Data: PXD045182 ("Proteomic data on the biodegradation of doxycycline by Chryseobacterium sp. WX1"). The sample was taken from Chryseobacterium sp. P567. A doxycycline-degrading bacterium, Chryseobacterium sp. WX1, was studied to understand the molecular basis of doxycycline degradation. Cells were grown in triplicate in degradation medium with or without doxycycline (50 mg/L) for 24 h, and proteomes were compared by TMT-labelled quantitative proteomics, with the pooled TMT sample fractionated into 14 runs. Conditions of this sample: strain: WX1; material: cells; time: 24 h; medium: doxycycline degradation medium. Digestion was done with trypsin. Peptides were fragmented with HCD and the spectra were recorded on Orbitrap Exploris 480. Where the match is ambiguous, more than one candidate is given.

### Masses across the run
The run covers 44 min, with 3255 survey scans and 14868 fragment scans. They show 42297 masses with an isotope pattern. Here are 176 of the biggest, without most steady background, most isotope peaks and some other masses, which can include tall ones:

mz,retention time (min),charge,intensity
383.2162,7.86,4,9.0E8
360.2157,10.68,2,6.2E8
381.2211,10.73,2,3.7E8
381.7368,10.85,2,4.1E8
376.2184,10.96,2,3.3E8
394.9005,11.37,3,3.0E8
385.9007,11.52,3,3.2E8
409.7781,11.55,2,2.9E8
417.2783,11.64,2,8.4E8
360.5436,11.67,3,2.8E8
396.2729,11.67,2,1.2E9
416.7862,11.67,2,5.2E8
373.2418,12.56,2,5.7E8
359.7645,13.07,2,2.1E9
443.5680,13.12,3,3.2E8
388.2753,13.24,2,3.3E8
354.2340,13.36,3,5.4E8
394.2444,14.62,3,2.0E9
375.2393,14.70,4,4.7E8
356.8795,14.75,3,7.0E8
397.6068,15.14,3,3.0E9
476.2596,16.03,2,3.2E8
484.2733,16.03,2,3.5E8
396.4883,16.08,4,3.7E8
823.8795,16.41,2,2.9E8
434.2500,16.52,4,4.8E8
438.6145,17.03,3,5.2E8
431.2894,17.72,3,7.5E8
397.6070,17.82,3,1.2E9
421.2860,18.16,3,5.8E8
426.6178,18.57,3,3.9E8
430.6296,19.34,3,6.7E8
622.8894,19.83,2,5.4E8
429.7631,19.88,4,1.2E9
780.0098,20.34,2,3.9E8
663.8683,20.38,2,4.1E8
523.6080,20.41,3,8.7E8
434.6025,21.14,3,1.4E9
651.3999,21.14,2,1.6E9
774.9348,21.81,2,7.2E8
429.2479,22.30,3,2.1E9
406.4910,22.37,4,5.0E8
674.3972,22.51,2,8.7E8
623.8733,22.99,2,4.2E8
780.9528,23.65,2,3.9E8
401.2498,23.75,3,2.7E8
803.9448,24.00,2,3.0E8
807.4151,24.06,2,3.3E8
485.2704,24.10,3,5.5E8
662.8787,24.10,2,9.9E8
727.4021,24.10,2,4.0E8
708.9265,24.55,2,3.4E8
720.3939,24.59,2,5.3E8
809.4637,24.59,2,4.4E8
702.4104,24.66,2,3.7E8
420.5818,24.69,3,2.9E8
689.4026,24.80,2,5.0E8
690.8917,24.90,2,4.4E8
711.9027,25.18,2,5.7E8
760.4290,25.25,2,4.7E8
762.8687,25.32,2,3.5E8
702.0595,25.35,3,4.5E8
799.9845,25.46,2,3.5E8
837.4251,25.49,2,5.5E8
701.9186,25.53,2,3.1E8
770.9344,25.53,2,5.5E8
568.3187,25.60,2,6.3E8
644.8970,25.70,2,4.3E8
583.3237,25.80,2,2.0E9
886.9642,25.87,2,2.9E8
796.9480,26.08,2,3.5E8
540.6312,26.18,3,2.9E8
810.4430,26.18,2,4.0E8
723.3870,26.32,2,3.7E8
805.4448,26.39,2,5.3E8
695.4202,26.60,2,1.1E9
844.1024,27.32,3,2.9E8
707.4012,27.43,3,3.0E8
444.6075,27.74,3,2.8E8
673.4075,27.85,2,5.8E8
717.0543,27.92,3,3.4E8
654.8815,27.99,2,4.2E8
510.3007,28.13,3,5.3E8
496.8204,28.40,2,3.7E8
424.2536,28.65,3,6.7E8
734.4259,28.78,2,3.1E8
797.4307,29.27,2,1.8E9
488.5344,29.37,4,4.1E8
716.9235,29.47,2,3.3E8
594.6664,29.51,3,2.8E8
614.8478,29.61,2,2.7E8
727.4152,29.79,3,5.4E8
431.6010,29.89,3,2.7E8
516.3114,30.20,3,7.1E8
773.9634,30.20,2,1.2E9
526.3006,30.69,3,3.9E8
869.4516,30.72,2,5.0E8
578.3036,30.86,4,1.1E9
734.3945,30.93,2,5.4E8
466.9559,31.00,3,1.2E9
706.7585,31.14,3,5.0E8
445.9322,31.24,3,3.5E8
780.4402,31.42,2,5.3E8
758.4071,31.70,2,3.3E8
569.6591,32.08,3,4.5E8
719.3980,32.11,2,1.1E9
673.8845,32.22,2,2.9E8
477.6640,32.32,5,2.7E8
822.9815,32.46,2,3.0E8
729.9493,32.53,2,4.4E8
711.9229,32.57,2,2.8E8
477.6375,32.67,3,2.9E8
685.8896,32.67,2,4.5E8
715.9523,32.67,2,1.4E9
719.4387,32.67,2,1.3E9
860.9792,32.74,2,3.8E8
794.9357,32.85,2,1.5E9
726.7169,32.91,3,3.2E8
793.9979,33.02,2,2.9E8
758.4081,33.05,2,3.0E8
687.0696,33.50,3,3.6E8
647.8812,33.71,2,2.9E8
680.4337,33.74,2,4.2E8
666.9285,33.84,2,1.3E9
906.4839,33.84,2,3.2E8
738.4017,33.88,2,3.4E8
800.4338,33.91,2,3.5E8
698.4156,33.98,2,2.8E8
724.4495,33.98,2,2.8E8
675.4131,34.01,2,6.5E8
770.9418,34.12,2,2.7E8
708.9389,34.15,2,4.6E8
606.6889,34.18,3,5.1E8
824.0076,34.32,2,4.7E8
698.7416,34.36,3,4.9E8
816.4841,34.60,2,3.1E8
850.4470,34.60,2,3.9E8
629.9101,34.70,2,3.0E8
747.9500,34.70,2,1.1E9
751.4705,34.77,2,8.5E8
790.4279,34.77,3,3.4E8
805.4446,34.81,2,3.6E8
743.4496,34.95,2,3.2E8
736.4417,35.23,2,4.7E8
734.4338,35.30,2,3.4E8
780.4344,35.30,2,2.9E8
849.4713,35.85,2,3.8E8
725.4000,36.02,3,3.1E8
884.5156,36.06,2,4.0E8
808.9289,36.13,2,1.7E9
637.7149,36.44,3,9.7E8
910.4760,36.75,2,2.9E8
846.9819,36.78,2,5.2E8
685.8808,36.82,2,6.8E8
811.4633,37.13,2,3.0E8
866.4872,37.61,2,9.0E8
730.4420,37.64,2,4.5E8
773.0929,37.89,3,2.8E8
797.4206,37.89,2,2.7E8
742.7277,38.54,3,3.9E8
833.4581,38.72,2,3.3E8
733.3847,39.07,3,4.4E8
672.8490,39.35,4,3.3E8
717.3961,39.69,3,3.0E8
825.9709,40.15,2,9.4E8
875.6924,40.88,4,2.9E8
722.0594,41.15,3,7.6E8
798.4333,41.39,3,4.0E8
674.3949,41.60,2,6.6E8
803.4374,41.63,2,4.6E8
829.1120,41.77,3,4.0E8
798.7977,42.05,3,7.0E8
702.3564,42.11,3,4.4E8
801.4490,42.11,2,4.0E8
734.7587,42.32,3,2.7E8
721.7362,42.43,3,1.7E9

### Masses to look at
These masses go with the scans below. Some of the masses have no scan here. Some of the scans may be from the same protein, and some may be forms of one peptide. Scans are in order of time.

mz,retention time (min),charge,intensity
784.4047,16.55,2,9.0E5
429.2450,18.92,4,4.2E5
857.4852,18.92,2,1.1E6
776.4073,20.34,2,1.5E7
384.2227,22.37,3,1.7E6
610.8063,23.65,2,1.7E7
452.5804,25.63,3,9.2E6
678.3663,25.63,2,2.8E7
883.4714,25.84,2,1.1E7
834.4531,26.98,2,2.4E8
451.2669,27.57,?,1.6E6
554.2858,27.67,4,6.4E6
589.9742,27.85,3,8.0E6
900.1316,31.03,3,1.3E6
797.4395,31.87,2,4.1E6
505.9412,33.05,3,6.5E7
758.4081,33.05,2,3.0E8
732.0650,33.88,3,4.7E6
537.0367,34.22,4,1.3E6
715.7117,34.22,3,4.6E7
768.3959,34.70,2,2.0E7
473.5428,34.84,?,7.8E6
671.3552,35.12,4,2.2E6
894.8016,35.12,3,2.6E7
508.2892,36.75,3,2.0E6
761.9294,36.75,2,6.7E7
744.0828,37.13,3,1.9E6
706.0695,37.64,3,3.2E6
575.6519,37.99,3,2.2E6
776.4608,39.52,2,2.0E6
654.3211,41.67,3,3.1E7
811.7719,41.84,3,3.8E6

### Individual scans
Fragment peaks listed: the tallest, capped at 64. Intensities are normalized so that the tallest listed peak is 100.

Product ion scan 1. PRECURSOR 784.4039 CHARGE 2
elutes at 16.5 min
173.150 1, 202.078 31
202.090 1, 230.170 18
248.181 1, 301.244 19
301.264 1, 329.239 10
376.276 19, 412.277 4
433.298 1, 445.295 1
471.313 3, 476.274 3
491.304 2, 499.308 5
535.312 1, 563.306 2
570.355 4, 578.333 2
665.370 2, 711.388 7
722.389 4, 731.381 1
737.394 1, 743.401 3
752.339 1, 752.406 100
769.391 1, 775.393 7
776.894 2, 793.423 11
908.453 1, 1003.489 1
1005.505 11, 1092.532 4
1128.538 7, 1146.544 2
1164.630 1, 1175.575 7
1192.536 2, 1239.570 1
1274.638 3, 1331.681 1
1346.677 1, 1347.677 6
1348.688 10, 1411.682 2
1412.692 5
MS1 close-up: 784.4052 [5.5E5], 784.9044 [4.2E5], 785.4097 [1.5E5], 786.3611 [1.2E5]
Best hit: (+229.16)-VM(+15.99)SPDAGSSDK(+229.16)
Conf.: 99%
Source protein: Vgr family protein (AOB46_19720, A0A0N0ZSF4, Chryseobacterium indologenes)
Ions assigned:
tag ion	230.170
a1	301.244
b1	329.239
y1	376.276
b2-CH4SO	412.277
b2	476.274
y2	491.304
b3-CH4SO	499.308
a3	535.312
b3	563.306
y3	578.333
y4	665.370
b5-CH4SO	711.388
y5	722.389
parent-CH4SO²⁺	752.406
b5	775.393
y6	793.423
y7	908.453
y8	1005.505
y9	1092.532
b10-CH4SO	1128.538
y10-CH4SO	1175.575
b10	1192.536
y10	1239.570

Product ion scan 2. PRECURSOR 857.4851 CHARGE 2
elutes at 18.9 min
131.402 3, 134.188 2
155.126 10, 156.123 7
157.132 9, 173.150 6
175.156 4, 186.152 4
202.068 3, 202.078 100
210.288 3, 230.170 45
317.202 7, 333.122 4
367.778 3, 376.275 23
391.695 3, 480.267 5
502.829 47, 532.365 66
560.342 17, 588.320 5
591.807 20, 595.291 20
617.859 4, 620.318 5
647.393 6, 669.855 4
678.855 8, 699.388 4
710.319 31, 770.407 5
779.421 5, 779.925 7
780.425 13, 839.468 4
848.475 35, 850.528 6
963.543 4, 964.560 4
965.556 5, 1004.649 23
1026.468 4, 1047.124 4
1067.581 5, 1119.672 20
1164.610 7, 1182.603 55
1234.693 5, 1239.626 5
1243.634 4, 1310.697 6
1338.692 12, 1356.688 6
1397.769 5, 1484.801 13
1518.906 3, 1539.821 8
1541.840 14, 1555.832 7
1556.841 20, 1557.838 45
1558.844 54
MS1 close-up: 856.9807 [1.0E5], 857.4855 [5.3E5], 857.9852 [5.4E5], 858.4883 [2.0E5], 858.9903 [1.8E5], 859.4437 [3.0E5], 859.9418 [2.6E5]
Best hit: (+229.16)-SYDDK(+229.16)DGVK(+229.16)
Conf.: 99%
Source protein: Single-stranded DNA-binding protein (SAMN05421785_101104, A0A1N7JTZ4, Chryseobacterium gambrini)
Ions assigned:
tag ion	230.170
b1	317.202
y1	376.275
b2	480.267
y5²⁺	502.829
y3	532.365
y6²⁺	560.342
int. DDK(+229.16)	588.320
b6²⁺	591.807
b3	595.291
y7²⁺	617.859
b7²⁺	620.318
y4	647.393
b8²⁺	669.855
y8²⁺	699.388
b4	710.319
parent-H2O²⁺	848.475
y5	1004.649
b5	1067.581
y6	1119.672
b6	1182.603
y7	1234.693
b7	1239.626
a8	1310.697
b8	1338.692
y8	1397.769

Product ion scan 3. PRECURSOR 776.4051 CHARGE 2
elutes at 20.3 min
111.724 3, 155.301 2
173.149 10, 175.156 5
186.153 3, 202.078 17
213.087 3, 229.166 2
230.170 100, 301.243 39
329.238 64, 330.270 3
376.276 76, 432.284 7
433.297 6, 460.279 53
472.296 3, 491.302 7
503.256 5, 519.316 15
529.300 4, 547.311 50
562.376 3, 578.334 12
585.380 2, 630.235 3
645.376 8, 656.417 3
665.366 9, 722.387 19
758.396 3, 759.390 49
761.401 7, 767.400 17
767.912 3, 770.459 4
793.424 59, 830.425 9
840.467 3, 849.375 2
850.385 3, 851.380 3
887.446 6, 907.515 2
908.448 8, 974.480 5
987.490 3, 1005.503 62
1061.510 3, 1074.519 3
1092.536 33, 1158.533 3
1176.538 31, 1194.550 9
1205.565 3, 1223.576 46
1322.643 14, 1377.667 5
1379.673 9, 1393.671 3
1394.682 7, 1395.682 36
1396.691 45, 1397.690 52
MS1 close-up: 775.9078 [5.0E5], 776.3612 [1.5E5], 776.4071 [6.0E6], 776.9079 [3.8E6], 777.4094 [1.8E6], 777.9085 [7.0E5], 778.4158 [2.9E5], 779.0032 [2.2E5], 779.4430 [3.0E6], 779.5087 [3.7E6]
Against scan 1, this peptide measures about 16.00 Da lighter. Shared peaks include scan 1's y2, y3, y4, y5, y6, y7, y8 and y9. Moved by the same mass: scan 1's b2 to 460.279, b3 to 547.311, b5 to 759.390, b10 to 1176.538, y10 to 1223.576.
Best hit: (+229.16)-VMSPDAGSSDK(+229.16)
Conf.: 99%
Source protein: Vgr family protein (AOB46_19720, A0A0N0ZSF4, Chryseobacterium indologenes)
Ions assigned:
int. PD	213.087
tag ion	230.170
a1	301.243
b1	329.238
y1	376.276
a2	432.284
b2	460.279
y2	491.302
y8²⁺	503.256
a3	519.316
b3-H2O	529.300
b3	547.311
y3	578.334
y4	665.366
y5	722.387
b5	759.390
parent-H2O²⁺	767.400
y6	793.424
b6	830.425
b7	887.446
y7	908.448
b8	974.480
y8-H2O	987.490
y8	1005.503
b9	1061.510
y9-H2O	1074.519
y9	1092.536
b10-H2O	1158.533
b10	1176.538
y10-H2O	1205.565
y10	1223.576

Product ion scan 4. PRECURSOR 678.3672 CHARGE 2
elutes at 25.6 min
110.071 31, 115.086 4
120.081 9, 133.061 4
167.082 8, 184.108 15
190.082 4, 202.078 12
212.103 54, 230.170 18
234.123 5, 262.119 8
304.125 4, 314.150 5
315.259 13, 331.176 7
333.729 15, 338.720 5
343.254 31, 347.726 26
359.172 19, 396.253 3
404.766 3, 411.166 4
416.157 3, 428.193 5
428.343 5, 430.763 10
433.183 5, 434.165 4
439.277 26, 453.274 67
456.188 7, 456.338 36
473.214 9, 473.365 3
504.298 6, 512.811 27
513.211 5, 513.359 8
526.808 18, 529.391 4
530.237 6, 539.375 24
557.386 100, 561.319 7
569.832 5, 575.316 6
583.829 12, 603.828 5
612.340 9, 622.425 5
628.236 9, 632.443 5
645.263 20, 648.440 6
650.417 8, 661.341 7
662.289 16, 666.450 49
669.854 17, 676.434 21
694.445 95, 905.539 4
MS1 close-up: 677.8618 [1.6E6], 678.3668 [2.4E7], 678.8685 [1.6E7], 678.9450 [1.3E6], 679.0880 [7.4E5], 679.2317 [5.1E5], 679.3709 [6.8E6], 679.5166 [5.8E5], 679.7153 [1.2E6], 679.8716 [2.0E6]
Best hit: (+229.16)-IITHPNFNGN
Conf.: 99%
Source protein: Trypsin (P00761, Sus scrofa), a common contaminant
Ions assigned:
Imm-H	110.071
Imm-F	120.081
y1	133.061
int. PN-CO	184.108
y2	190.082
int. PN	212.103
tag ion	230.170
int. NF-CO	234.123
int. NF	262.119
y3	304.125
a1	315.259
b1	343.254
int. PNF	359.172
b5²⁺	396.253
a2	428.343
y4-H2O	433.183
y4-NH3	434.165
b6²⁺	453.274
b2	456.338
int. PNFN	473.214
b7²⁺	526.808
a3	529.391
int. PNFNG	530.237
b3-H2O	539.375
b3	557.386
b8-NH3²⁺	575.316
b8²⁺	583.829
b9-NH3²⁺	603.828
b9²⁺	612.340
y6-NH3	645.263
y6	662.289
a4	666.450
parent-NH3²⁺	669.854
b4-H2O	676.434
b4	694.445
b6	905.539

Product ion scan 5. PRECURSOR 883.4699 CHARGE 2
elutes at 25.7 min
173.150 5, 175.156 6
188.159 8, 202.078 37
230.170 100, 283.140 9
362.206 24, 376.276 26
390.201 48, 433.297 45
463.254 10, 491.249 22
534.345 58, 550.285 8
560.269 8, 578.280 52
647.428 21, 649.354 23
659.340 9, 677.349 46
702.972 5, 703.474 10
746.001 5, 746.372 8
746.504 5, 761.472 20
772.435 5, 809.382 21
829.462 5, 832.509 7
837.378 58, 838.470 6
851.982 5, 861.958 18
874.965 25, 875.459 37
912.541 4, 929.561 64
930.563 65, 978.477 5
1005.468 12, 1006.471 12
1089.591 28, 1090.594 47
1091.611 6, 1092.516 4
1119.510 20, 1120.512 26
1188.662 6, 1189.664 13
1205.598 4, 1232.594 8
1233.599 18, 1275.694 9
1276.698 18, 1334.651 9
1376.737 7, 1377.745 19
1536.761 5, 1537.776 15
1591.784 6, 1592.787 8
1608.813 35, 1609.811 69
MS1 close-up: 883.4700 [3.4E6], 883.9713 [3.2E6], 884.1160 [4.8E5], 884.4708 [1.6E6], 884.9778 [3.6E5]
Best hit: (+229.16)-C(+57.02)TSVC(+57.02)PANITGK(+229.16)
Conf.: 99%
Source protein: (Fe-S)-binding protein (EU348_13325, A0A411DP28, Chryseobacterium indologenes)
Ions assigned:
tag ion	230.170
int. PAN	283.140
a1	362.206
y1	376.276
b1	390.201
y2	433.297
a2	463.254
b2	491.249
y3	534.345
a3	550.285
b3-H2O	560.269
b3	578.280
y4	647.428
a4	649.354
b4-H2O	659.340
b4	677.349
y5	761.472
a5	809.382
y6	832.509
b5	837.378
parent-NH3²⁺	874.965
parent-NH3²⁺ 13C	875.459
y7-NH3	912.541
y7	929.561
y7 13C	930.563
b7	1005.468
b7 13C	1006.471
y8	1089.591
b8	1119.510
b8 13C	1120.512
y9	1188.662
b9	1232.594
y10	1275.694
y11	1376.737

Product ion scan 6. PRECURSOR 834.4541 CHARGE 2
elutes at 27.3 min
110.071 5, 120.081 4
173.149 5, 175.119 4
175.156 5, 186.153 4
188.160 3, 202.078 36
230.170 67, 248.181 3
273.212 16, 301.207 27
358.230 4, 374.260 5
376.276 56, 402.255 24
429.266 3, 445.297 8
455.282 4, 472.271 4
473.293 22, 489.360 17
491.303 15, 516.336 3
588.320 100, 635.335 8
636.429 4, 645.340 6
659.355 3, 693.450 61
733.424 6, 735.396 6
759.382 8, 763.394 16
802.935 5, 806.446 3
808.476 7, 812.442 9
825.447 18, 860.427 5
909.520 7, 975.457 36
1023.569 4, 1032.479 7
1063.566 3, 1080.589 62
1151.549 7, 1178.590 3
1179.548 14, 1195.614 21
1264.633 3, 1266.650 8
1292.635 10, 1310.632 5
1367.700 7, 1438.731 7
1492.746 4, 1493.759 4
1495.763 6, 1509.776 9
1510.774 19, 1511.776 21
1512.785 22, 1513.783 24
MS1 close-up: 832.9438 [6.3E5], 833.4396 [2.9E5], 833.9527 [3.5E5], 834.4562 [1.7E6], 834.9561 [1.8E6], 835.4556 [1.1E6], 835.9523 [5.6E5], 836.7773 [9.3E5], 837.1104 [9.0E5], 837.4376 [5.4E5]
Best hit: (+229.16)-ATAN(+0.98)GNTDGFIK(+229.16)
Conf.: 99%
Source protein: Dihydrolipoyl dehydrogenase (lpdA, A0A411DMB2, Chryseobacterium indologenes)
Ions assigned:
Imm-F	120.081
tag ion	230.170
a1	273.212
b1	301.207
a2	374.260
y1	376.276
b2	402.255
a3	445.297
b3-H2O	455.282
b3	473.293
y2	489.360
b4	588.320
y3	636.429
b5	645.340
y4	693.450
b6	759.382
y5	808.476
parent-H2O²⁺	825.447
b7	860.427
y6	909.520
b8	975.457
y7	1023.569
b9	1032.479
y8-NH3	1063.566
y8	1080.589
a10	1151.549
y9-NH3	1178.590
b10	1179.548
y9	1195.614
a11	1264.633
y10	1266.650
b11	1292.635
y11	1367.700

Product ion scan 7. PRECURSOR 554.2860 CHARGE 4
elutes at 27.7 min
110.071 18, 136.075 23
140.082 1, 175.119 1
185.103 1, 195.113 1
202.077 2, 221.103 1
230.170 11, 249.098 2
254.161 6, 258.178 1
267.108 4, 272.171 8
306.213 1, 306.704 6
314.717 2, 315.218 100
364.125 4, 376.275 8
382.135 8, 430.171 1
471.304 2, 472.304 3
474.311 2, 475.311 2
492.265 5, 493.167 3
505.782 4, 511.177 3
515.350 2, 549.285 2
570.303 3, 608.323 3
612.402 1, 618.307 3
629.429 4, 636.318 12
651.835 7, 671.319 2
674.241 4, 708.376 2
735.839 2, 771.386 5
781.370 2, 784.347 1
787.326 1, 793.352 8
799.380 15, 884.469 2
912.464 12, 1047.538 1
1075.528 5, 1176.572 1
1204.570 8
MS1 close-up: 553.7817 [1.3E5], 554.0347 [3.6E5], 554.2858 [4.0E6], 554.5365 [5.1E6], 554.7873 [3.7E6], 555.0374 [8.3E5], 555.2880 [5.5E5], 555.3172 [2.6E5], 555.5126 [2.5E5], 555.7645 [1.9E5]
Best hit: (+229.16)-FDGSYLYEHEDPRK(+229.16)
Conf.: 99%
Source protein: 1,4-alpha-glucan branching enzyme GlgB (glgB, A0AAJ1VKG0, Chryseobacterium gambrini)
Ions assigned:
Imm-H	110.071
Imm-Y	136.075
tag ion	230.170
int. EH-H2O	249.098
int. PR	254.161
y2-NH3²⁺	258.178
int. EH	267.108
y3-NH3²⁺	306.704
y3²⁺	315.218
int. HED-H2O	364.125
y1	376.275
int. HED	382.135
int. YEH	430.171
b2	492.265
y6²⁺	505.782
int. EHED	511.177
y2-NH3	515.350
b3	549.285
y7²⁺	570.303
a4	608.323
y3-NH3	612.402
b4-H2O	618.307
y3	629.429
b4	636.318
y8²⁺	651.835
b9²⁺	671.319
y9²⁺	708.376
b10²⁺	735.839
a5	771.386
b5-H2O	781.370
b11-H2O²⁺	784.347
b11²⁺	793.352
b5	799.380
a6	884.469
b6	912.464
a7	1047.538
b7	1075.528
a8	1176.572
b8	1204.570

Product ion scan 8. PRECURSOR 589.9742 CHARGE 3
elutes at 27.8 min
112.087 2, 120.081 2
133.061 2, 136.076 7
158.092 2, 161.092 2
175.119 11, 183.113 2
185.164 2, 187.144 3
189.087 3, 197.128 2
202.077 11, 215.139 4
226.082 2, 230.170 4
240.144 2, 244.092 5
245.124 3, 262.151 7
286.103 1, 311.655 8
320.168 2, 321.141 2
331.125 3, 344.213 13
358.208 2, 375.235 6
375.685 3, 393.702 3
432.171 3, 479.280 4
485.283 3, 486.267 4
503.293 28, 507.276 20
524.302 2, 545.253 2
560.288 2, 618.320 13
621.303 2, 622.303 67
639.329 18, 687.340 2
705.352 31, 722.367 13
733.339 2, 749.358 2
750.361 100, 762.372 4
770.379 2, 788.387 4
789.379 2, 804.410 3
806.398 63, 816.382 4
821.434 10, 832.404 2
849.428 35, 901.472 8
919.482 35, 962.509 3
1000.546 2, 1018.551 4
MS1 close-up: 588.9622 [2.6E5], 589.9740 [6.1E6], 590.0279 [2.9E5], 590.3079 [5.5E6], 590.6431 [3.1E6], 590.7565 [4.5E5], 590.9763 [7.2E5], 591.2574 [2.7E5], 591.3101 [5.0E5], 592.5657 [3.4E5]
Best hit: (+229.16)-NYDQVLTSDQLSR
Conf.: 99%
Source protein: a variant or close relative of M1 family peptidase (EU348_06215, A0A411DKA6, Chryseobacterium indologenes)
Ions assigned:
Imm-R-NH3	112.087
Imm-Y	136.076
y1-NH3	158.092
int. TS-CO	161.092
y1	175.119
int. LT-CO	187.144
int. TS	189.087
int. LT-H2O	197.128
int. LT	215.139
tag ion	230.170
int. DQ	244.092
y2-NH3	245.124
y2	262.151
int. SDQ	331.125
b1	344.213
y3-NH3	358.208
y3	375.235
int. TSDQ	432.171
a2	479.280
y4-H2O	485.283
y4-NH3	486.267
y4	503.293
b2	507.276
y5	618.320
b3	622.303
y6-H2O	687.340
y6	705.352
a4	722.367
b4-NH3	733.339
b4	750.361
y7-H2O	788.387
y7-NH3	789.379
y7	806.398
a5	821.434
b5-NH3	832.404
b5	849.428
y8-H2O	901.472
y8	919.482
b6	962.509
y9-H2O	1000.546
y9	1018.551

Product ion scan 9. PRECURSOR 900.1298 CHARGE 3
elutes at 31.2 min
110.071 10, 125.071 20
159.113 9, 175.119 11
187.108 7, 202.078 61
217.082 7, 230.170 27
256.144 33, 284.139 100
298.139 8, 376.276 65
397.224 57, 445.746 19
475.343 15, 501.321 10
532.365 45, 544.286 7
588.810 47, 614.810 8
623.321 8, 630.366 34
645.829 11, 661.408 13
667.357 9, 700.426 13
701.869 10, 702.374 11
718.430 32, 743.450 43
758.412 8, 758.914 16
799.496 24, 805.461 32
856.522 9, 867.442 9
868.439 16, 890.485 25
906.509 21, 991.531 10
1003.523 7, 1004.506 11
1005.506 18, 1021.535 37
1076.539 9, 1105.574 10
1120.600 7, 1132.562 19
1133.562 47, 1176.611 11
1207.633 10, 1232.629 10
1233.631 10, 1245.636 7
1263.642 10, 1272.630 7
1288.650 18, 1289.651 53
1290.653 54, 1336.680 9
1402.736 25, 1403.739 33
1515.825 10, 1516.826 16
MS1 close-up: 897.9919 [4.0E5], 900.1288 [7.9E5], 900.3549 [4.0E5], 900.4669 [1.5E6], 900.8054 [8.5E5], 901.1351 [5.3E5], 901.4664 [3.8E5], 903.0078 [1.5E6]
Best hit: (+229.16)-TGIEIM(+15.99)TNASVESVDTSGEGVK(+229.16)
Conf.: 99%
Source protein: Dihydrolipoyl dehydrogenase (lpdA, A0A411DMB2, Chryseobacterium indologenes)
Ions assigned:
tag ion	230.170
y1	376.276
y2	475.343
b3	501.321
y3	532.365
b4	630.366
y4	661.408
y5	718.430
b5	743.450
y6	805.461
b6	890.485
y7	906.509
b7	991.531
y8-H2O	1003.523
y8-NH3	1004.506
y8	1021.535
b8	1105.574
y9	1120.600
b9	1176.611
y10	1207.633
b10-H2O	1245.636
b10	1263.642
y11	1336.680

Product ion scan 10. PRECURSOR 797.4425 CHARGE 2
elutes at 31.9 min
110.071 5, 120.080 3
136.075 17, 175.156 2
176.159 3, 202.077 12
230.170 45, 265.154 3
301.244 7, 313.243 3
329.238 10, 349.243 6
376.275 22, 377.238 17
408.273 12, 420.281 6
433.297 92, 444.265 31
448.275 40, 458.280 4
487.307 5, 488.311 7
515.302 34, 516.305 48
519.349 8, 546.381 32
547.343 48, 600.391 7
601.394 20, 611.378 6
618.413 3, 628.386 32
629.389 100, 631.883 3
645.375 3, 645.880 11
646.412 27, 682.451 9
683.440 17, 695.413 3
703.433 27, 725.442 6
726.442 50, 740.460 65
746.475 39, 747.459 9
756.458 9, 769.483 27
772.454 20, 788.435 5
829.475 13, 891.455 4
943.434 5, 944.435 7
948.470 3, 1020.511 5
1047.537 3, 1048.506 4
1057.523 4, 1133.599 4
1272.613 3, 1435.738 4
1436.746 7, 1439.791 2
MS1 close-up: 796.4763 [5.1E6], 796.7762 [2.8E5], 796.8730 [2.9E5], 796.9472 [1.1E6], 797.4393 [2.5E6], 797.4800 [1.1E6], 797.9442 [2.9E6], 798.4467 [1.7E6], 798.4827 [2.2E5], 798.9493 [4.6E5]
Best hit: (+229.16)-FAVVGC(+47.98)GHIGK(+229.16)
Conf.: 90%
Source protein: Gfo/Idh/MocA family oxidoreductase (EU348_05080, A0A411DJQ0, Chryseobacterium indologenes)
Ions assigned:
Imm-H	110.071
Imm-F	120.080
tag ion	230.170
a1	349.243
y1	376.275
b1	377.238
a2	420.281
y2	433.297
b2	448.275
a3	519.349
y3	546.381
b3	547.343
a4	618.413
b4	646.412
y4	683.440
b5	703.433
y5	740.460
parent-H2O²⁺	788.435
y6	891.455
y7	948.470
a8	1020.511
y8	1047.537
b8	1048.506

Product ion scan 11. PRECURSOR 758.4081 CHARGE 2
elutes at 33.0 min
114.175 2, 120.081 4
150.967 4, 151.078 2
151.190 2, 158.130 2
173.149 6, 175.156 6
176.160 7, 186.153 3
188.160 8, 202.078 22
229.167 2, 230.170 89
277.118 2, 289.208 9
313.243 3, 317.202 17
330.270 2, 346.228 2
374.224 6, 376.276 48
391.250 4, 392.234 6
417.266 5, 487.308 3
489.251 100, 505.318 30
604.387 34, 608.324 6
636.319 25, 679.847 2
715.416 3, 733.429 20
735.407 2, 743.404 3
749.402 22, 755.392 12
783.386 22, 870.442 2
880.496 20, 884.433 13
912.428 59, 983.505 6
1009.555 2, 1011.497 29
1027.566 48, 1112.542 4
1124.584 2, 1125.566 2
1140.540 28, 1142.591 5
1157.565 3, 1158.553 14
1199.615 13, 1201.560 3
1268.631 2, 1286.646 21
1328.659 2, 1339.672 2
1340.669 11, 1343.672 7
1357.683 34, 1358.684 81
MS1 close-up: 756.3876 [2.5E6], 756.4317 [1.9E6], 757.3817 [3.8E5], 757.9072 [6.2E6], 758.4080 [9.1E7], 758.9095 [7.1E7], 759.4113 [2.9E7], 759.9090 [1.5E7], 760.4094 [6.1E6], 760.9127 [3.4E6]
Best hit: (+229.16)-SGDFFEVEK(+229.16)
Conf.: 99%
Source protein: YceI family protein (EG352_20090, A0A5R9PRM5, Chryseobacterium indologenes)
Ions assigned:
Imm-F	120.081
tag ion	230.170
int. FE	277.118
a1	289.208
b1	317.202
a2	346.228
b2	374.224
y1	376.276
y2-H2O	487.308
b3	489.251
y2	505.318
y3	604.387
a4	608.324
b4	636.319
y4-H2O	715.416
y4	733.429
parent-H2O²⁺	749.402
a5	755.392
b5	783.386
y5	880.496
a6	884.433
b6	912.428
a7	983.505
y6-H2O	1009.555
b7	1011.497
y6	1027.566
a8	1112.542
y7-H2O	1124.584
y7-NH3	1125.566
b8	1140.540
y7	1142.591
y8	1199.615

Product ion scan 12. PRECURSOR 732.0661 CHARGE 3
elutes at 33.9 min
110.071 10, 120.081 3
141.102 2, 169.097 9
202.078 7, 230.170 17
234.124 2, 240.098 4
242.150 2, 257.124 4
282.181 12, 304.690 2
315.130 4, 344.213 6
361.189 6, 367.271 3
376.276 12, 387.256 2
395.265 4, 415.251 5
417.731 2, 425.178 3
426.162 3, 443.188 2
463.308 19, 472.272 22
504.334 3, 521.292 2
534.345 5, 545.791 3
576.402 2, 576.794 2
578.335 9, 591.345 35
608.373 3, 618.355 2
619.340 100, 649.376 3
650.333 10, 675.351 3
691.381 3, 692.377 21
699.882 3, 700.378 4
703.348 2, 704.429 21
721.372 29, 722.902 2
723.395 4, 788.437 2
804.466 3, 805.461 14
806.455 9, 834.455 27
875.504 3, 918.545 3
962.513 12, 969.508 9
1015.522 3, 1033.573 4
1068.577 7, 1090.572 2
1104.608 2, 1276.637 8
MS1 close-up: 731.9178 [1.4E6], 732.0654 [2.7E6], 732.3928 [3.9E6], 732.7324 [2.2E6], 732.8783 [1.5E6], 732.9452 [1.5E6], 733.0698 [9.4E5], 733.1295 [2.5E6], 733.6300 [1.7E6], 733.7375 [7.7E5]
Best hit: (+229.16)-YQEAIQQADILNDSK(+229.16)
Conf.: 99%
Source protein: TolC family protein (EU348_09325, A0A411DLX9, Chryseobacterium indologenes)
Ions assigned:
tag ion	230.170
int. QAD	315.130
y1	376.276
int. QQAD	443.188
y2	463.308
b2	521.292
y3	578.335
b3	650.333
y4-NH3	675.351
y4	692.377
b4	721.372
y5-NH3	788.437
y5	805.461
a5	806.455
b5	834.455
y6	918.545
b6	962.513
y7	1033.573
b7	1090.572
y8	1104.608
b9	1276.637

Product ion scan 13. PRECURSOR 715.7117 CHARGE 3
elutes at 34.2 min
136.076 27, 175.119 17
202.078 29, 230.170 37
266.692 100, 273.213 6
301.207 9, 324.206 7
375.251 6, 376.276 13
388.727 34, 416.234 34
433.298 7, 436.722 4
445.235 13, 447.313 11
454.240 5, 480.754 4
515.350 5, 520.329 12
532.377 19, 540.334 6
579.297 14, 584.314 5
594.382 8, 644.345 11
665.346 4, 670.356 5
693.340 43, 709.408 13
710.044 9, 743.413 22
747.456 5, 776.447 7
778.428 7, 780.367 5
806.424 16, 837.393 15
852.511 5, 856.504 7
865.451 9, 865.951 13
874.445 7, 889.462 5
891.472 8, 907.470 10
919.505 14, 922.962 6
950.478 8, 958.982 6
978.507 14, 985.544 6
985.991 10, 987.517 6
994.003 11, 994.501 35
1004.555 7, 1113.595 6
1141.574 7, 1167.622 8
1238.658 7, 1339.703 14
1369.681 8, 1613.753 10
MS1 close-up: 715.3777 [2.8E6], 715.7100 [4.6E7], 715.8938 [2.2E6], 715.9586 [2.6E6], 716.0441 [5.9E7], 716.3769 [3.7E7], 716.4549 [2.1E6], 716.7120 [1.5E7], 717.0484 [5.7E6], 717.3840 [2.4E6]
Best hit: (+229.16)-ADYNITAYLDEDK(+229.16)R
Conf.: 99%
Source protein: M1 family peptidase (EU348_06215, A0A411DKA6, Chryseobacterium indologenes)
Ions assigned:
Imm-Y	136.076
y1	175.119
tag ion	230.170
y2²⁺	266.692
a1	273.213
b1	301.207
y3²⁺	324.206
y4²⁺	388.727
b2	416.234
y2-NH3	515.350
y2	532.377
b3	579.297
y7²⁺	584.314
a4	665.346
y9²⁺	670.356
b4	693.340
y4	776.447
a5	778.428
b5	806.424
y12²⁺	865.451
y12²⁺ 13C	865.951
y5-NH3	874.445
b6-H2O	889.462
y5	891.472
b6	907.470
y13²⁺	922.962
b7	978.507
y6	1004.555
b8	1141.574
y7	1167.622
y8	1238.658
y9	1339.703
b10	1369.681
b12	1613.753

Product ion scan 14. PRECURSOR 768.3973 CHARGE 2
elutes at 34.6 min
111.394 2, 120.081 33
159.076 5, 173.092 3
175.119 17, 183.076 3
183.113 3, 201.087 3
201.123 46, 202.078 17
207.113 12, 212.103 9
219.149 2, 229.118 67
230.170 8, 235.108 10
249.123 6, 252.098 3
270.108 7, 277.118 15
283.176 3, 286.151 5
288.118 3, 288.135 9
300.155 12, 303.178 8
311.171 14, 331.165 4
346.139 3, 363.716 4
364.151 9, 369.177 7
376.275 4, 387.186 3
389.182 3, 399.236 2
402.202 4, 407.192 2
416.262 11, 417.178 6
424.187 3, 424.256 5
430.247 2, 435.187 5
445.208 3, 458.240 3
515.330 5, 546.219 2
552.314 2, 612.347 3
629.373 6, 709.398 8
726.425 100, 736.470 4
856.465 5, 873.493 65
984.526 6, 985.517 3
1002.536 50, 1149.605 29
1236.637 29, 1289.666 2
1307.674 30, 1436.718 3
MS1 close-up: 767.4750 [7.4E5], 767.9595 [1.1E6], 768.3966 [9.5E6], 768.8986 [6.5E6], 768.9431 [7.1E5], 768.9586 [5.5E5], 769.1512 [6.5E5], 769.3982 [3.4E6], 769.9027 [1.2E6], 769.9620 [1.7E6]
Best hit: VEASFEFPNVIQR
Conf.: 99%
Source protein: Dihydrolipoyl dehydrogenase (lpdA, A0A411DMB2, Chryseobacterium indologenes)
Ions assigned:
Imm-F	120.081
int. AS	159.076
int. EA-CO	173.092
y1	175.119
int. EA-H2O	183.076
int. EA	201.087
a2	201.123
int. SF-CO	207.113
int. PN	212.103
b2	229.118
int. SF	235.108
int. FE-CO	249.123
int. EAS-H2O	270.108
int. FE	277.118
y2-NH3	286.151
int. EAS	288.118
b3	300.155
y2	303.178
int. PNV	311.171
int. SFE-H2O	346.139
y6²⁺	363.716
int. SFE	364.151
b4-H2O	369.177
b4	387.186
y3-NH3	399.236
y3	416.262
int. FEF	424.187
int. PNVI	424.256
int. EASF	435.187
int. FPNV	458.240
y4	515.330
int. PNVIQ	552.314
y5-NH3	612.347
y5	629.373
y6-NH3	709.398
y6	726.425
y7-NH3	856.465
y7	873.493
y8-H2O	984.526
y8-NH3	985.517
y8	1002.536
y9	1149.605
y10	1236.637
y11-H2O	1289.666
y11	1307.674
y12	1436.718

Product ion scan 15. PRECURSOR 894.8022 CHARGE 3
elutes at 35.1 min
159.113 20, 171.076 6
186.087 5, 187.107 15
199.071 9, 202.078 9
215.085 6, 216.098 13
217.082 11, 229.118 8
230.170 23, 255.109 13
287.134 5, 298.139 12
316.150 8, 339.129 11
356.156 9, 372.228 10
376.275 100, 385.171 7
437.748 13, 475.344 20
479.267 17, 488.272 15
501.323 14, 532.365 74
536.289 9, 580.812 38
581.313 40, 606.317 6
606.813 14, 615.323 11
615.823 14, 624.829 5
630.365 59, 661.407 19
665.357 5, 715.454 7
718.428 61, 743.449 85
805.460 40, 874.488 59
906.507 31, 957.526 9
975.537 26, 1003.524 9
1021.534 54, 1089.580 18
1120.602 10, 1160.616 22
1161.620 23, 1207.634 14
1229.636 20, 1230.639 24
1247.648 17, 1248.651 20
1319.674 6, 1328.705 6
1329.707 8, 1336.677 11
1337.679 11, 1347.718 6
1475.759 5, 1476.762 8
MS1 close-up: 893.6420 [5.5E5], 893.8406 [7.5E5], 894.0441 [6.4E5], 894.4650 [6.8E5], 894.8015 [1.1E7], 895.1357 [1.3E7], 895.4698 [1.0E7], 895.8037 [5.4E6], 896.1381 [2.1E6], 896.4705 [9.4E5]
Relative to scan 9, this peptide measures about 15.98 Da lighter. Recurring here: that scan's y4, y5, y6, y7, y8, y9, y10 and y11. Shifted by that mass: that scan's b6 to 874.488, b7 to 975.537, b8 to 1089.580, b9 to 1160.616, b10 to 1247.648.
Best hit: (+229.16)-TGIEIMTNASVESVDTSGEGVK(+229.16)
Conf.: 99%
Source protein: Dihydrolipoyl dehydrogenase (lpdA, A0A411DMB2, Chryseobacterium indologenes)
Ions assigned:
int. SV-CO	159.113
int. NA	186.087
int. SV	187.107
int. ES-H2O	199.071
int. TN	216.098
int. ES	217.082
int. VE	229.118
tag ion	230.170
int. TNA	287.134
int. SVE-H2O	298.139
int. SVE	316.150
y1	376.275
y2	475.344
b3	501.323
y3	532.365
b4	630.365
y4	661.407
a5	715.454
y5	718.428
b5	743.449
y6	805.460
b6	874.488
y7	906.507
b7-H2O	957.526
b7	975.537
y8-H2O	1003.524
y8	1021.534
b8	1089.580
y9	1120.602
b9	1160.616
b9 13C	1161.620
y10	1207.634
b10-H2O	1229.636
b10-H2O 13C	1230.639
b10	1247.648
b10 13C	1248.651
b11-H2O	1328.705
b11-H2O 13C	1329.707
y11	1336.677
y11 13C	1337.679
b12	1475.759
b12 13C	1476.762

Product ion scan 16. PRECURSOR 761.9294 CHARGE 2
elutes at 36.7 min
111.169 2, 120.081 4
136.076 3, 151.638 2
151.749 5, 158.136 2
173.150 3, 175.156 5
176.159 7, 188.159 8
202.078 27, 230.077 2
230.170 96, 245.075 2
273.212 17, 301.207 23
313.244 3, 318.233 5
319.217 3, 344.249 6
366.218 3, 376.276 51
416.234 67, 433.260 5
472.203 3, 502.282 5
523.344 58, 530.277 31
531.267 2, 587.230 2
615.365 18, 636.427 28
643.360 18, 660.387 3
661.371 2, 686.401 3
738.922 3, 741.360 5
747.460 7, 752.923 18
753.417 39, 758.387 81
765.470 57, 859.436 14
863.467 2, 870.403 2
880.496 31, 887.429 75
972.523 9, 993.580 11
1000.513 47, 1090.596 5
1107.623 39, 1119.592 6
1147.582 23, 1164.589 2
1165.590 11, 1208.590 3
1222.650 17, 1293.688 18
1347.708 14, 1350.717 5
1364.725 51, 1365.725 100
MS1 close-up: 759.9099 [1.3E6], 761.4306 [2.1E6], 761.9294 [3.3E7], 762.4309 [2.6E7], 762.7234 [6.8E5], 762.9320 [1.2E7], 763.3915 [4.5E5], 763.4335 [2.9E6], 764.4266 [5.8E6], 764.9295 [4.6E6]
Best hit: (+229.16)-ADNLDEIFK(+229.16)
Conf.: 99%
Source protein: FAD-binding oxidoreductase (EU348_16810, A0A411DQV4, Chryseobacterium indologenes)
Ions assigned:
Imm-F	120.081
int. DN	230.077
tag ion	230.170
int. DE	245.075
a1	273.212
b1	301.207
y1	376.276
b2	416.234
int. NLDE	472.203
a3	502.282
y2	523.344
b3	530.277
a4	615.365
y3	636.427
b4	643.360
b5-NH3	741.360
y4-H2O	747.460
parent-H2O²⁺	752.923
parent-NH3²⁺	753.417
b5	758.387
y4	765.470
a6	859.436
y5-NH3	863.467
b6-NH3	870.403
y5	880.496
b6	887.429
a7	972.523
y6	993.580
b7	1000.513
y7-NH3	1090.596
y7	1107.623
a8	1119.592
b8	1147.582
y8	1222.650

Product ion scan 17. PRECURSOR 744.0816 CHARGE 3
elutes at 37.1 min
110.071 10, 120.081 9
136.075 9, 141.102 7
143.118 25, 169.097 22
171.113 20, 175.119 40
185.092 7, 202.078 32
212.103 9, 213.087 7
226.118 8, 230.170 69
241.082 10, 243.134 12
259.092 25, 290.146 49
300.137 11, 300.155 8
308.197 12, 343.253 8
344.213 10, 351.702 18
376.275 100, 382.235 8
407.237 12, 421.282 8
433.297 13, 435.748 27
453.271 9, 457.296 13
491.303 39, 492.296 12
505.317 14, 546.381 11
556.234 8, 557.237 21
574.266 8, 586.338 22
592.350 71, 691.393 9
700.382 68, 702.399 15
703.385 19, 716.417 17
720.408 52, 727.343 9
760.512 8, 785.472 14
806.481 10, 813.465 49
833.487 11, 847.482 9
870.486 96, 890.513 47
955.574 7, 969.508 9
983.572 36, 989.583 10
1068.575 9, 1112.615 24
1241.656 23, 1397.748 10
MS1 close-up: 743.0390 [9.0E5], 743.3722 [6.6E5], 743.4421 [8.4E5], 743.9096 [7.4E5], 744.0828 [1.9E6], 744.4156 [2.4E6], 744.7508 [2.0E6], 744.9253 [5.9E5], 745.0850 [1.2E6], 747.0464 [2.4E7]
Best hit: (+229.16)-NIENIGLEEVGIQTDK(+229.16)
Conf.: 99%
Source protein: Dihydrolipoyl dehydrogenase (lpdA, A0A411DMB2, Chryseobacterium indologenes)
Ions assigned:
int. IG-CO	143.118
int. IG	171.113
tag ion	230.170
int. EE-H2O	241.082
int. IE	243.134
int. EE	259.092
int. GLE	300.155
b1	344.213
y4-H2O²⁺	351.702
y1	376.275
b2	457.296
y2	491.303
b3	586.338
y3	592.350
b4	700.382
y4-H2O	702.399
y4-NH3	703.385
y4	720.408
a5	785.472
b5	813.465
y5	833.487
b6	870.486
y6	890.513
a7	955.574
b7	983.572
y7	989.583
b8	1112.615
b9	1241.656
b11	1397.748

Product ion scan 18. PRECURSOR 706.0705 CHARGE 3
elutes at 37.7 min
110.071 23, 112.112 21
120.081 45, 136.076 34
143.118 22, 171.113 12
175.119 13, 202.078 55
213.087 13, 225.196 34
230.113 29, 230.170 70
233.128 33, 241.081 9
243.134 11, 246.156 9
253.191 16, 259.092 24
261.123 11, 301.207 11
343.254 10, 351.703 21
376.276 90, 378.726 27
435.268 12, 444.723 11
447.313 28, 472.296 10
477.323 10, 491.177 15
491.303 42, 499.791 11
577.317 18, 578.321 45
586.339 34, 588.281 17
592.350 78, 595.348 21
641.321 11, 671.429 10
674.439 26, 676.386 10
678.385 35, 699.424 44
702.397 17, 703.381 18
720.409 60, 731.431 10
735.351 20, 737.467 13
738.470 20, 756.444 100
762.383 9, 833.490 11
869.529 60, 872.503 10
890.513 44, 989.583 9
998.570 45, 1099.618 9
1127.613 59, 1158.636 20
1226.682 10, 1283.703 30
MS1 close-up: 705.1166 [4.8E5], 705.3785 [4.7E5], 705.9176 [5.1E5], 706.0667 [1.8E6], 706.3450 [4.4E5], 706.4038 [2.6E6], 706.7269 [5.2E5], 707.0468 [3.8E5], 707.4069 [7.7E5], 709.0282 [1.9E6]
Compared with scan 17, the neutral mass is about 114.03 Da lighter. The peaks in common include that scan's y1, y2, y3, y4, y5, y6 and y7. Moved by the same mass: scan 17's b2 to 343.254 (b1 here), b3 to 472.296 (b2 here), b4 to 586.339 (b3 here), b5 to 699.424 (b4 here), b6 to 756.444 (b5 here).
Best hit: (+229.16)-IENIGLEEVGIQTDK(+229.16)
Conf.: 99%
Source protein: Dihydrolipoyl dehydrogenase (lpdA, A0A411DMB2, Chryseobacterium indologenes)
Ions assigned:
int. IG-CO	143.118
int. IG	171.113
int. QT	230.113
tag ion	230.170
int. EE-H2O	241.081
int. LE	243.134
y2²⁺	246.156
int. EE	259.092
b1	343.254
y4-H2O²⁺	351.703
y1	376.276
b2	472.296
y2	491.303
b3	586.339
y3	592.350
a4	671.429
b4	699.424
y4-H2O	702.397
y4-NH3	703.381
y4	720.409
b5	756.444
y5	833.490
b6	869.529
y6-H2O	872.503
y6	890.513
y7	989.583
b7	998.570
a8	1099.618
b8	1127.613
b9	1226.682
b10	1283.703

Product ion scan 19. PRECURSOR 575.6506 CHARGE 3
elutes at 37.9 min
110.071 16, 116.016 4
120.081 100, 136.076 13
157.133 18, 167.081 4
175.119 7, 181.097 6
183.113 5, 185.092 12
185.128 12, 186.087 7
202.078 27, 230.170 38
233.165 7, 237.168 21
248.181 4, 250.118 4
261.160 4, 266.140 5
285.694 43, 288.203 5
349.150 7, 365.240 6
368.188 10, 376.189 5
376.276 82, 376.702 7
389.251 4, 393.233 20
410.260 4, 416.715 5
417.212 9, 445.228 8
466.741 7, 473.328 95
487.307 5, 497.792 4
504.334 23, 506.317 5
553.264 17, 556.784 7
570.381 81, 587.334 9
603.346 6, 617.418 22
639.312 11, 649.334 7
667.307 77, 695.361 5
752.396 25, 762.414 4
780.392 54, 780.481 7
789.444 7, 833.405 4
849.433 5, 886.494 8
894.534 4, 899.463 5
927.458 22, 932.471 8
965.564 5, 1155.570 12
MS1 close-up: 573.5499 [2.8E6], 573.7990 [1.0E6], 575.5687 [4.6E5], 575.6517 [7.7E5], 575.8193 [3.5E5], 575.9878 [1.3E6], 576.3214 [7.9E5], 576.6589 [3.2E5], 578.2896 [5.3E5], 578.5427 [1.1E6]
Best hit: (+229.16)-YC(+57.02)NIFLDPPK(+229.16)
Conf.: 99%
Source protein: Patatin (EU348_01820, A0A411DHV5, Chryseobacterium indologenes)
Ions assigned:
Imm-F	120.081
Imm-Y	136.076
tag ion	230.170
int. IF-CO	233.165
y2²⁺	237.168
int. IF	261.160
y3²⁺	285.694
a1	365.240
int. FLD	376.189
y1	376.276
b1	393.233
y2	473.328
b2	553.264
y3	570.381
a3	639.312
b3	667.307
a4	752.396
b4	780.392
y5-H2O	780.481
a5	899.463
b5	927.458
b7	1155.570

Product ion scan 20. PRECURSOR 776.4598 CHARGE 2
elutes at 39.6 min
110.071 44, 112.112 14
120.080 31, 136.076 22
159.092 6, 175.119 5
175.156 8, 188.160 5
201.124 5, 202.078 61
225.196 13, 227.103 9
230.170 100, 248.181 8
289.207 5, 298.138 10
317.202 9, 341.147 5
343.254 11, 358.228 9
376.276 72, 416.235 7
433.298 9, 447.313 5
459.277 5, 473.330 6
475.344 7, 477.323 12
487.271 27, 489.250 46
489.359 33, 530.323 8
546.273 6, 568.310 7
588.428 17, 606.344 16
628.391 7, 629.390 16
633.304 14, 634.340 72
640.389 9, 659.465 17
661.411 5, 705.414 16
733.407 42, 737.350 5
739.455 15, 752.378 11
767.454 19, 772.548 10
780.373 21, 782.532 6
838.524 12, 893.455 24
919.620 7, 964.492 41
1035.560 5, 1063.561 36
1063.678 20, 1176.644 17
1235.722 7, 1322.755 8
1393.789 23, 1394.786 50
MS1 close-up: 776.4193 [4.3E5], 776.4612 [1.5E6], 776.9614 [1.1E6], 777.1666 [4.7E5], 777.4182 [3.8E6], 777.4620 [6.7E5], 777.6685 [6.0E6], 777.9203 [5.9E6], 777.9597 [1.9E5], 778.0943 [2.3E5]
Best hit: (+229.16)-SGN(+0.98)GSFLAVLK(+229.16)
Conf.: 98%
Source protein: FAD-binding oxidoreductase (EU348_16810, A0A411DQV4, Chryseobacterium indologenes)
Ions assigned:
Imm-F	120.080
tag ion	230.170
a1	289.207
b1	317.202
y1	376.276
b3	489.250
y2	489.359
b4	546.273
y3	588.428
b5	633.304
y4	659.465
a6	752.378
parent-H2O²⁺	767.454
y5	772.548
b6	780.373
b7	893.455
y6	919.620
b8	964.492
a9	1035.560
b9	1063.561
y8	1063.678
b10	1176.644
y10	1235.722

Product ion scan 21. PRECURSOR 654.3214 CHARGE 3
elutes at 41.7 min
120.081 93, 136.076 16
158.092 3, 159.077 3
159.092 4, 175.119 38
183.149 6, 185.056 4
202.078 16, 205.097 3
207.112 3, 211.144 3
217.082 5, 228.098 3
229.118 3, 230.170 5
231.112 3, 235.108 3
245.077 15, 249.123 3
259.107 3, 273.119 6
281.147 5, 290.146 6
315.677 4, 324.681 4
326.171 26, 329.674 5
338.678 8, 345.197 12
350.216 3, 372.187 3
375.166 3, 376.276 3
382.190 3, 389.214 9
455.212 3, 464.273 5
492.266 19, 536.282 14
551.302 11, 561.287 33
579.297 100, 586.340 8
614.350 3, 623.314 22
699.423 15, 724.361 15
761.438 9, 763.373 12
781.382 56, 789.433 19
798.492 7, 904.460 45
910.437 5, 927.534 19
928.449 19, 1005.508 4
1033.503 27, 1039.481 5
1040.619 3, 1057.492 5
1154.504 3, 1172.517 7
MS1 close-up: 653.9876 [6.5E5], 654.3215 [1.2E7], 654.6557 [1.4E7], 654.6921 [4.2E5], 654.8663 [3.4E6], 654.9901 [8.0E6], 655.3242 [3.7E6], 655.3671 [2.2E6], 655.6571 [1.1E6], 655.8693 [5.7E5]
Best hit: (+229.16)-DFSPLDEFGTSFVDR
Conf.: 99%
Source protein: Queuine tRNA-ribosyltransferase (tgt, A0A1Z3W6U7, Chryseobacterium indologenes)
Ions assigned:
Imm-F	120.081
y1-NH3	158.092
int. GT	159.077
y1	175.119
int. PL-CO	183.149
int. FG	205.097
int. FS-CO	207.112
int. PL	211.144
int. DE-CO	217.082
int. LD	229.118
tag ion	230.170
int. FS	235.108
int. DE	245.077
y2-NH3	273.119
y2	290.146
int. PLD	326.171
b1	345.197
y3-NH3	372.187
y7-H2O²⁺	382.190
y3	389.214
int. PLDE	455.212
a2	464.273
b2	492.266
y4	536.282
a3	551.302
b3-H2O	561.287
b3	579.297
y5	623.314
y6	724.361
a5	761.438
y7-H2O	763.373
y7	781.382
b5	789.433
b6	904.460
y8-H2O	910.437
y8	928.449
a7	1005.508
b7	1033.503
y9-H2O	1039.481
y9	1057.492
y10-H2O	1154.504
y10	1172.517

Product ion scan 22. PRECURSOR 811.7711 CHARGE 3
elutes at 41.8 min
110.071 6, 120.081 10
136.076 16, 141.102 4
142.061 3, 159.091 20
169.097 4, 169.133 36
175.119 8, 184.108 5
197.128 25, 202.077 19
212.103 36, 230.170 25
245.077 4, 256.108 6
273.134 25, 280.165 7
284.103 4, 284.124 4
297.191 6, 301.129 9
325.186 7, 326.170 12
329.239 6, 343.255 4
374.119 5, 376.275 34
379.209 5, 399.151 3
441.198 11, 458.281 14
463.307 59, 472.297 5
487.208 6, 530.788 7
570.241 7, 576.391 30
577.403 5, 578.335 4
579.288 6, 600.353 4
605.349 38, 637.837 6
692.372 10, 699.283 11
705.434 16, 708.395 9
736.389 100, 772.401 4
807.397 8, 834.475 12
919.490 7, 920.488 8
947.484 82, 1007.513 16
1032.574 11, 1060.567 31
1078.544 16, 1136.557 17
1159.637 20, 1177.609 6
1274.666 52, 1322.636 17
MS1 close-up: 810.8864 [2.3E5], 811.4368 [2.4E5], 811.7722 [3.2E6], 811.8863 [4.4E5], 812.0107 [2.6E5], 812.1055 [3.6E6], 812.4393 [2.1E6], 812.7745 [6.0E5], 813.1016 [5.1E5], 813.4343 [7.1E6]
Best hit: (+229.16)-VEFMPNIVPVEDEEISK(+229.16)
Conf.: 99%
Source protein: Dihydrolipoyl dehydrogenase (lpdA, A0A411DMB2, Chryseobacterium indologenes)
Ions assigned:
Imm-F	120.081
int. VP-CO	169.133
int. PN-CO	184.108
int. VP	197.128
int. PN	212.103
tag ion	230.170
int. ED	245.077
int. PNI	325.186
int. PVE	326.170
b1	329.239
int. EDE	374.119
y1	376.275
int. PVED	441.198
b2	458.281
y2	463.307
int. PVEDE	570.241
y3	576.391
b3	605.349
y9²⁺	637.837
int. PVEDEE	699.283
y4	705.434
a4	708.395
b4	736.389
y5	834.475
a6	919.490
a6 13C	920.488
b6	947.484
a7	1032.574
b7	1060.567
y7	1078.544
b8	1159.637
y8	1177.609
y9	1274.666

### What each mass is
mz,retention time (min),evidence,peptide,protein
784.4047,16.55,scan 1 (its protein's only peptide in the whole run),(+229.16)-VM(+15.99)SPDAGSSDK(+229.16),Vgr family protein (A0A0N0ZSF4) (rests on one peptide)
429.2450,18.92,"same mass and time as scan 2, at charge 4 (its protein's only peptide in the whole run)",(+229.16)-SYDDK(+229.16)DGVK(+229.16),Single-stranded DNA-binding protein (A0A1N7JTZ4) (rests on one peptide)
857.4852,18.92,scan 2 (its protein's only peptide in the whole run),(+229.16)-SYDDK(+229.16)DGVK(+229.16),Single-stranded DNA-binding protein (A0A1N7JTZ4) (rests on one peptide)
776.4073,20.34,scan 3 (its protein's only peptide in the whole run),(+229.16)-VMSPDAGSSDK(+229.16),Vgr family protein (A0A0N0ZSF4) (rests on one peptide)
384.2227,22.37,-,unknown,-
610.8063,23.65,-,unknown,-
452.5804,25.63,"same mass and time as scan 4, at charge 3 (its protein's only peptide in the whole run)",(+229.16)-IITHPNFNGN,"Trypsin (P00761) of Sus scrofa, a contaminant (rests on one peptide)"
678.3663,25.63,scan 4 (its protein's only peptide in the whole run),(+229.16)-IITHPNFNGN,"Trypsin (P00761) of Sus scrofa, a contaminant (rests on one peptide)"
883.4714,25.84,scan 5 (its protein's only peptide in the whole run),(+229.16)-C(+57.02)TSVC(+57.02)PANITGK(+229.16),(Fe-S)-binding protein (A0A411DP28) (rests on one peptide)
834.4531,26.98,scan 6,(+229.16)-ATAN(+0.98)GNTDGFIK(+229.16),lpdA
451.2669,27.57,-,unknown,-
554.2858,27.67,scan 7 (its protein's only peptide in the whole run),(+229.16)-FDGSYLYEHEDPRK(+229.16),glgB (rests on one peptide)
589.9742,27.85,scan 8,(+229.16)-NYDQVLTSDQLSR,a variant or close relative of M1 family peptidase (A0A411DKA6)
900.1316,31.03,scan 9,(+229.16)-TGIEIM(+15.99)TNASVESVDTSGEGVK(+229.16),lpdA
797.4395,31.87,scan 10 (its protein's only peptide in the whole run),(+229.16)-FAVVGC(+47.98)GHIGK(+229.16),Gfo/Idh/MocA family oxidoreductase (A0A411DJQ0) (rests on one peptide)
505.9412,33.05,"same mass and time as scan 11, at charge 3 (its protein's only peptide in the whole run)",(+229.16)-SGDFFEVEK(+229.16),YceI family protein (A0A5R9PRM5) (rests on one peptide)
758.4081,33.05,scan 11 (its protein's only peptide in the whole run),(+229.16)-SGDFFEVEK(+229.16),YceI family protein (A0A5R9PRM5) (rests on one peptide)
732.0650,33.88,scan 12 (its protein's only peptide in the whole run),(+229.16)-YQEAIQQADILNDSK(+229.16),TolC family protein (A0A411DLX9) (rests on one peptide)
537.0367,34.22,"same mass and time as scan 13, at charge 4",(+229.16)-ADYNITAYLDEDK(+229.16)R,M1 family peptidase (A0A411DKA6)
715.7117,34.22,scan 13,(+229.16)-ADYNITAYLDEDK(+229.16)R,M1 family peptidase (A0A411DKA6)
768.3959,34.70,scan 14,VEASFEFPNVIQR,lpdA
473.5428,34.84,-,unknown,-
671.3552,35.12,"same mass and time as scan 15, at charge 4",(+229.16)-TGIEIMTNASVESVDTSGEGVK(+229.16),lpdA
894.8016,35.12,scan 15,(+229.16)-TGIEIMTNASVESVDTSGEGVK(+229.16),lpdA
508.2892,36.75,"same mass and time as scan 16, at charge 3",(+229.16)-ADNLDEIFK(+229.16),FAD-binding oxidoreductase (A0A411DQV4)
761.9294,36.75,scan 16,(+229.16)-ADNLDEIFK(+229.16),FAD-binding oxidoreductase (A0A411DQV4)
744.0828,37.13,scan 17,(+229.16)-NIENIGLEEVGIQTDK(+229.16),lpdA
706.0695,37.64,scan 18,(+229.16)-IENIGLEEVGIQTDK(+229.16),lpdA
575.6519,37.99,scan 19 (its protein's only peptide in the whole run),(+229.16)-YC(+57.02)NIFLDPPK(+229.16),Patatin (A0A411DHV5) (rests on one peptide)
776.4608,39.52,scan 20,(+229.16)-SGN(+0.98)GSFLAVLK(+229.16),FAD-binding oxidoreductase (A0A411DQV4)
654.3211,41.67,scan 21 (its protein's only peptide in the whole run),(+229.16)-DFSPLDEFGTSFVDR,tgt (rests on one peptide)
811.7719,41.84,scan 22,(+229.16)-VEFMPNIVPVEDEEISK(+229.16),lpdA

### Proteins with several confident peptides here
- Scans 6, 9, 14, 15, 17, 18 and 22: 6 peptides of Dihydrolipoyl dehydrogenase (lpdA, A0A411DMB2, Chryseobacterium indologenes). These scans cover residues 72-84, 200-216, 225-246, 272-287 and 383-394 of its 462 residues.
- Scans 8 and 13: 2 peptides of M1 family peptidase (EU348_06215, A0A411DKA6, Chryseobacterium indologenes) or of its close relatives.
- Scans 16 and 20: 2 peptides of FAD-binding oxidoreductase (EU348_16810, A0A411DQV4, Chryseobacterium indologenes). These scans cover residues 193-201 and 344-354 of its 439 residues.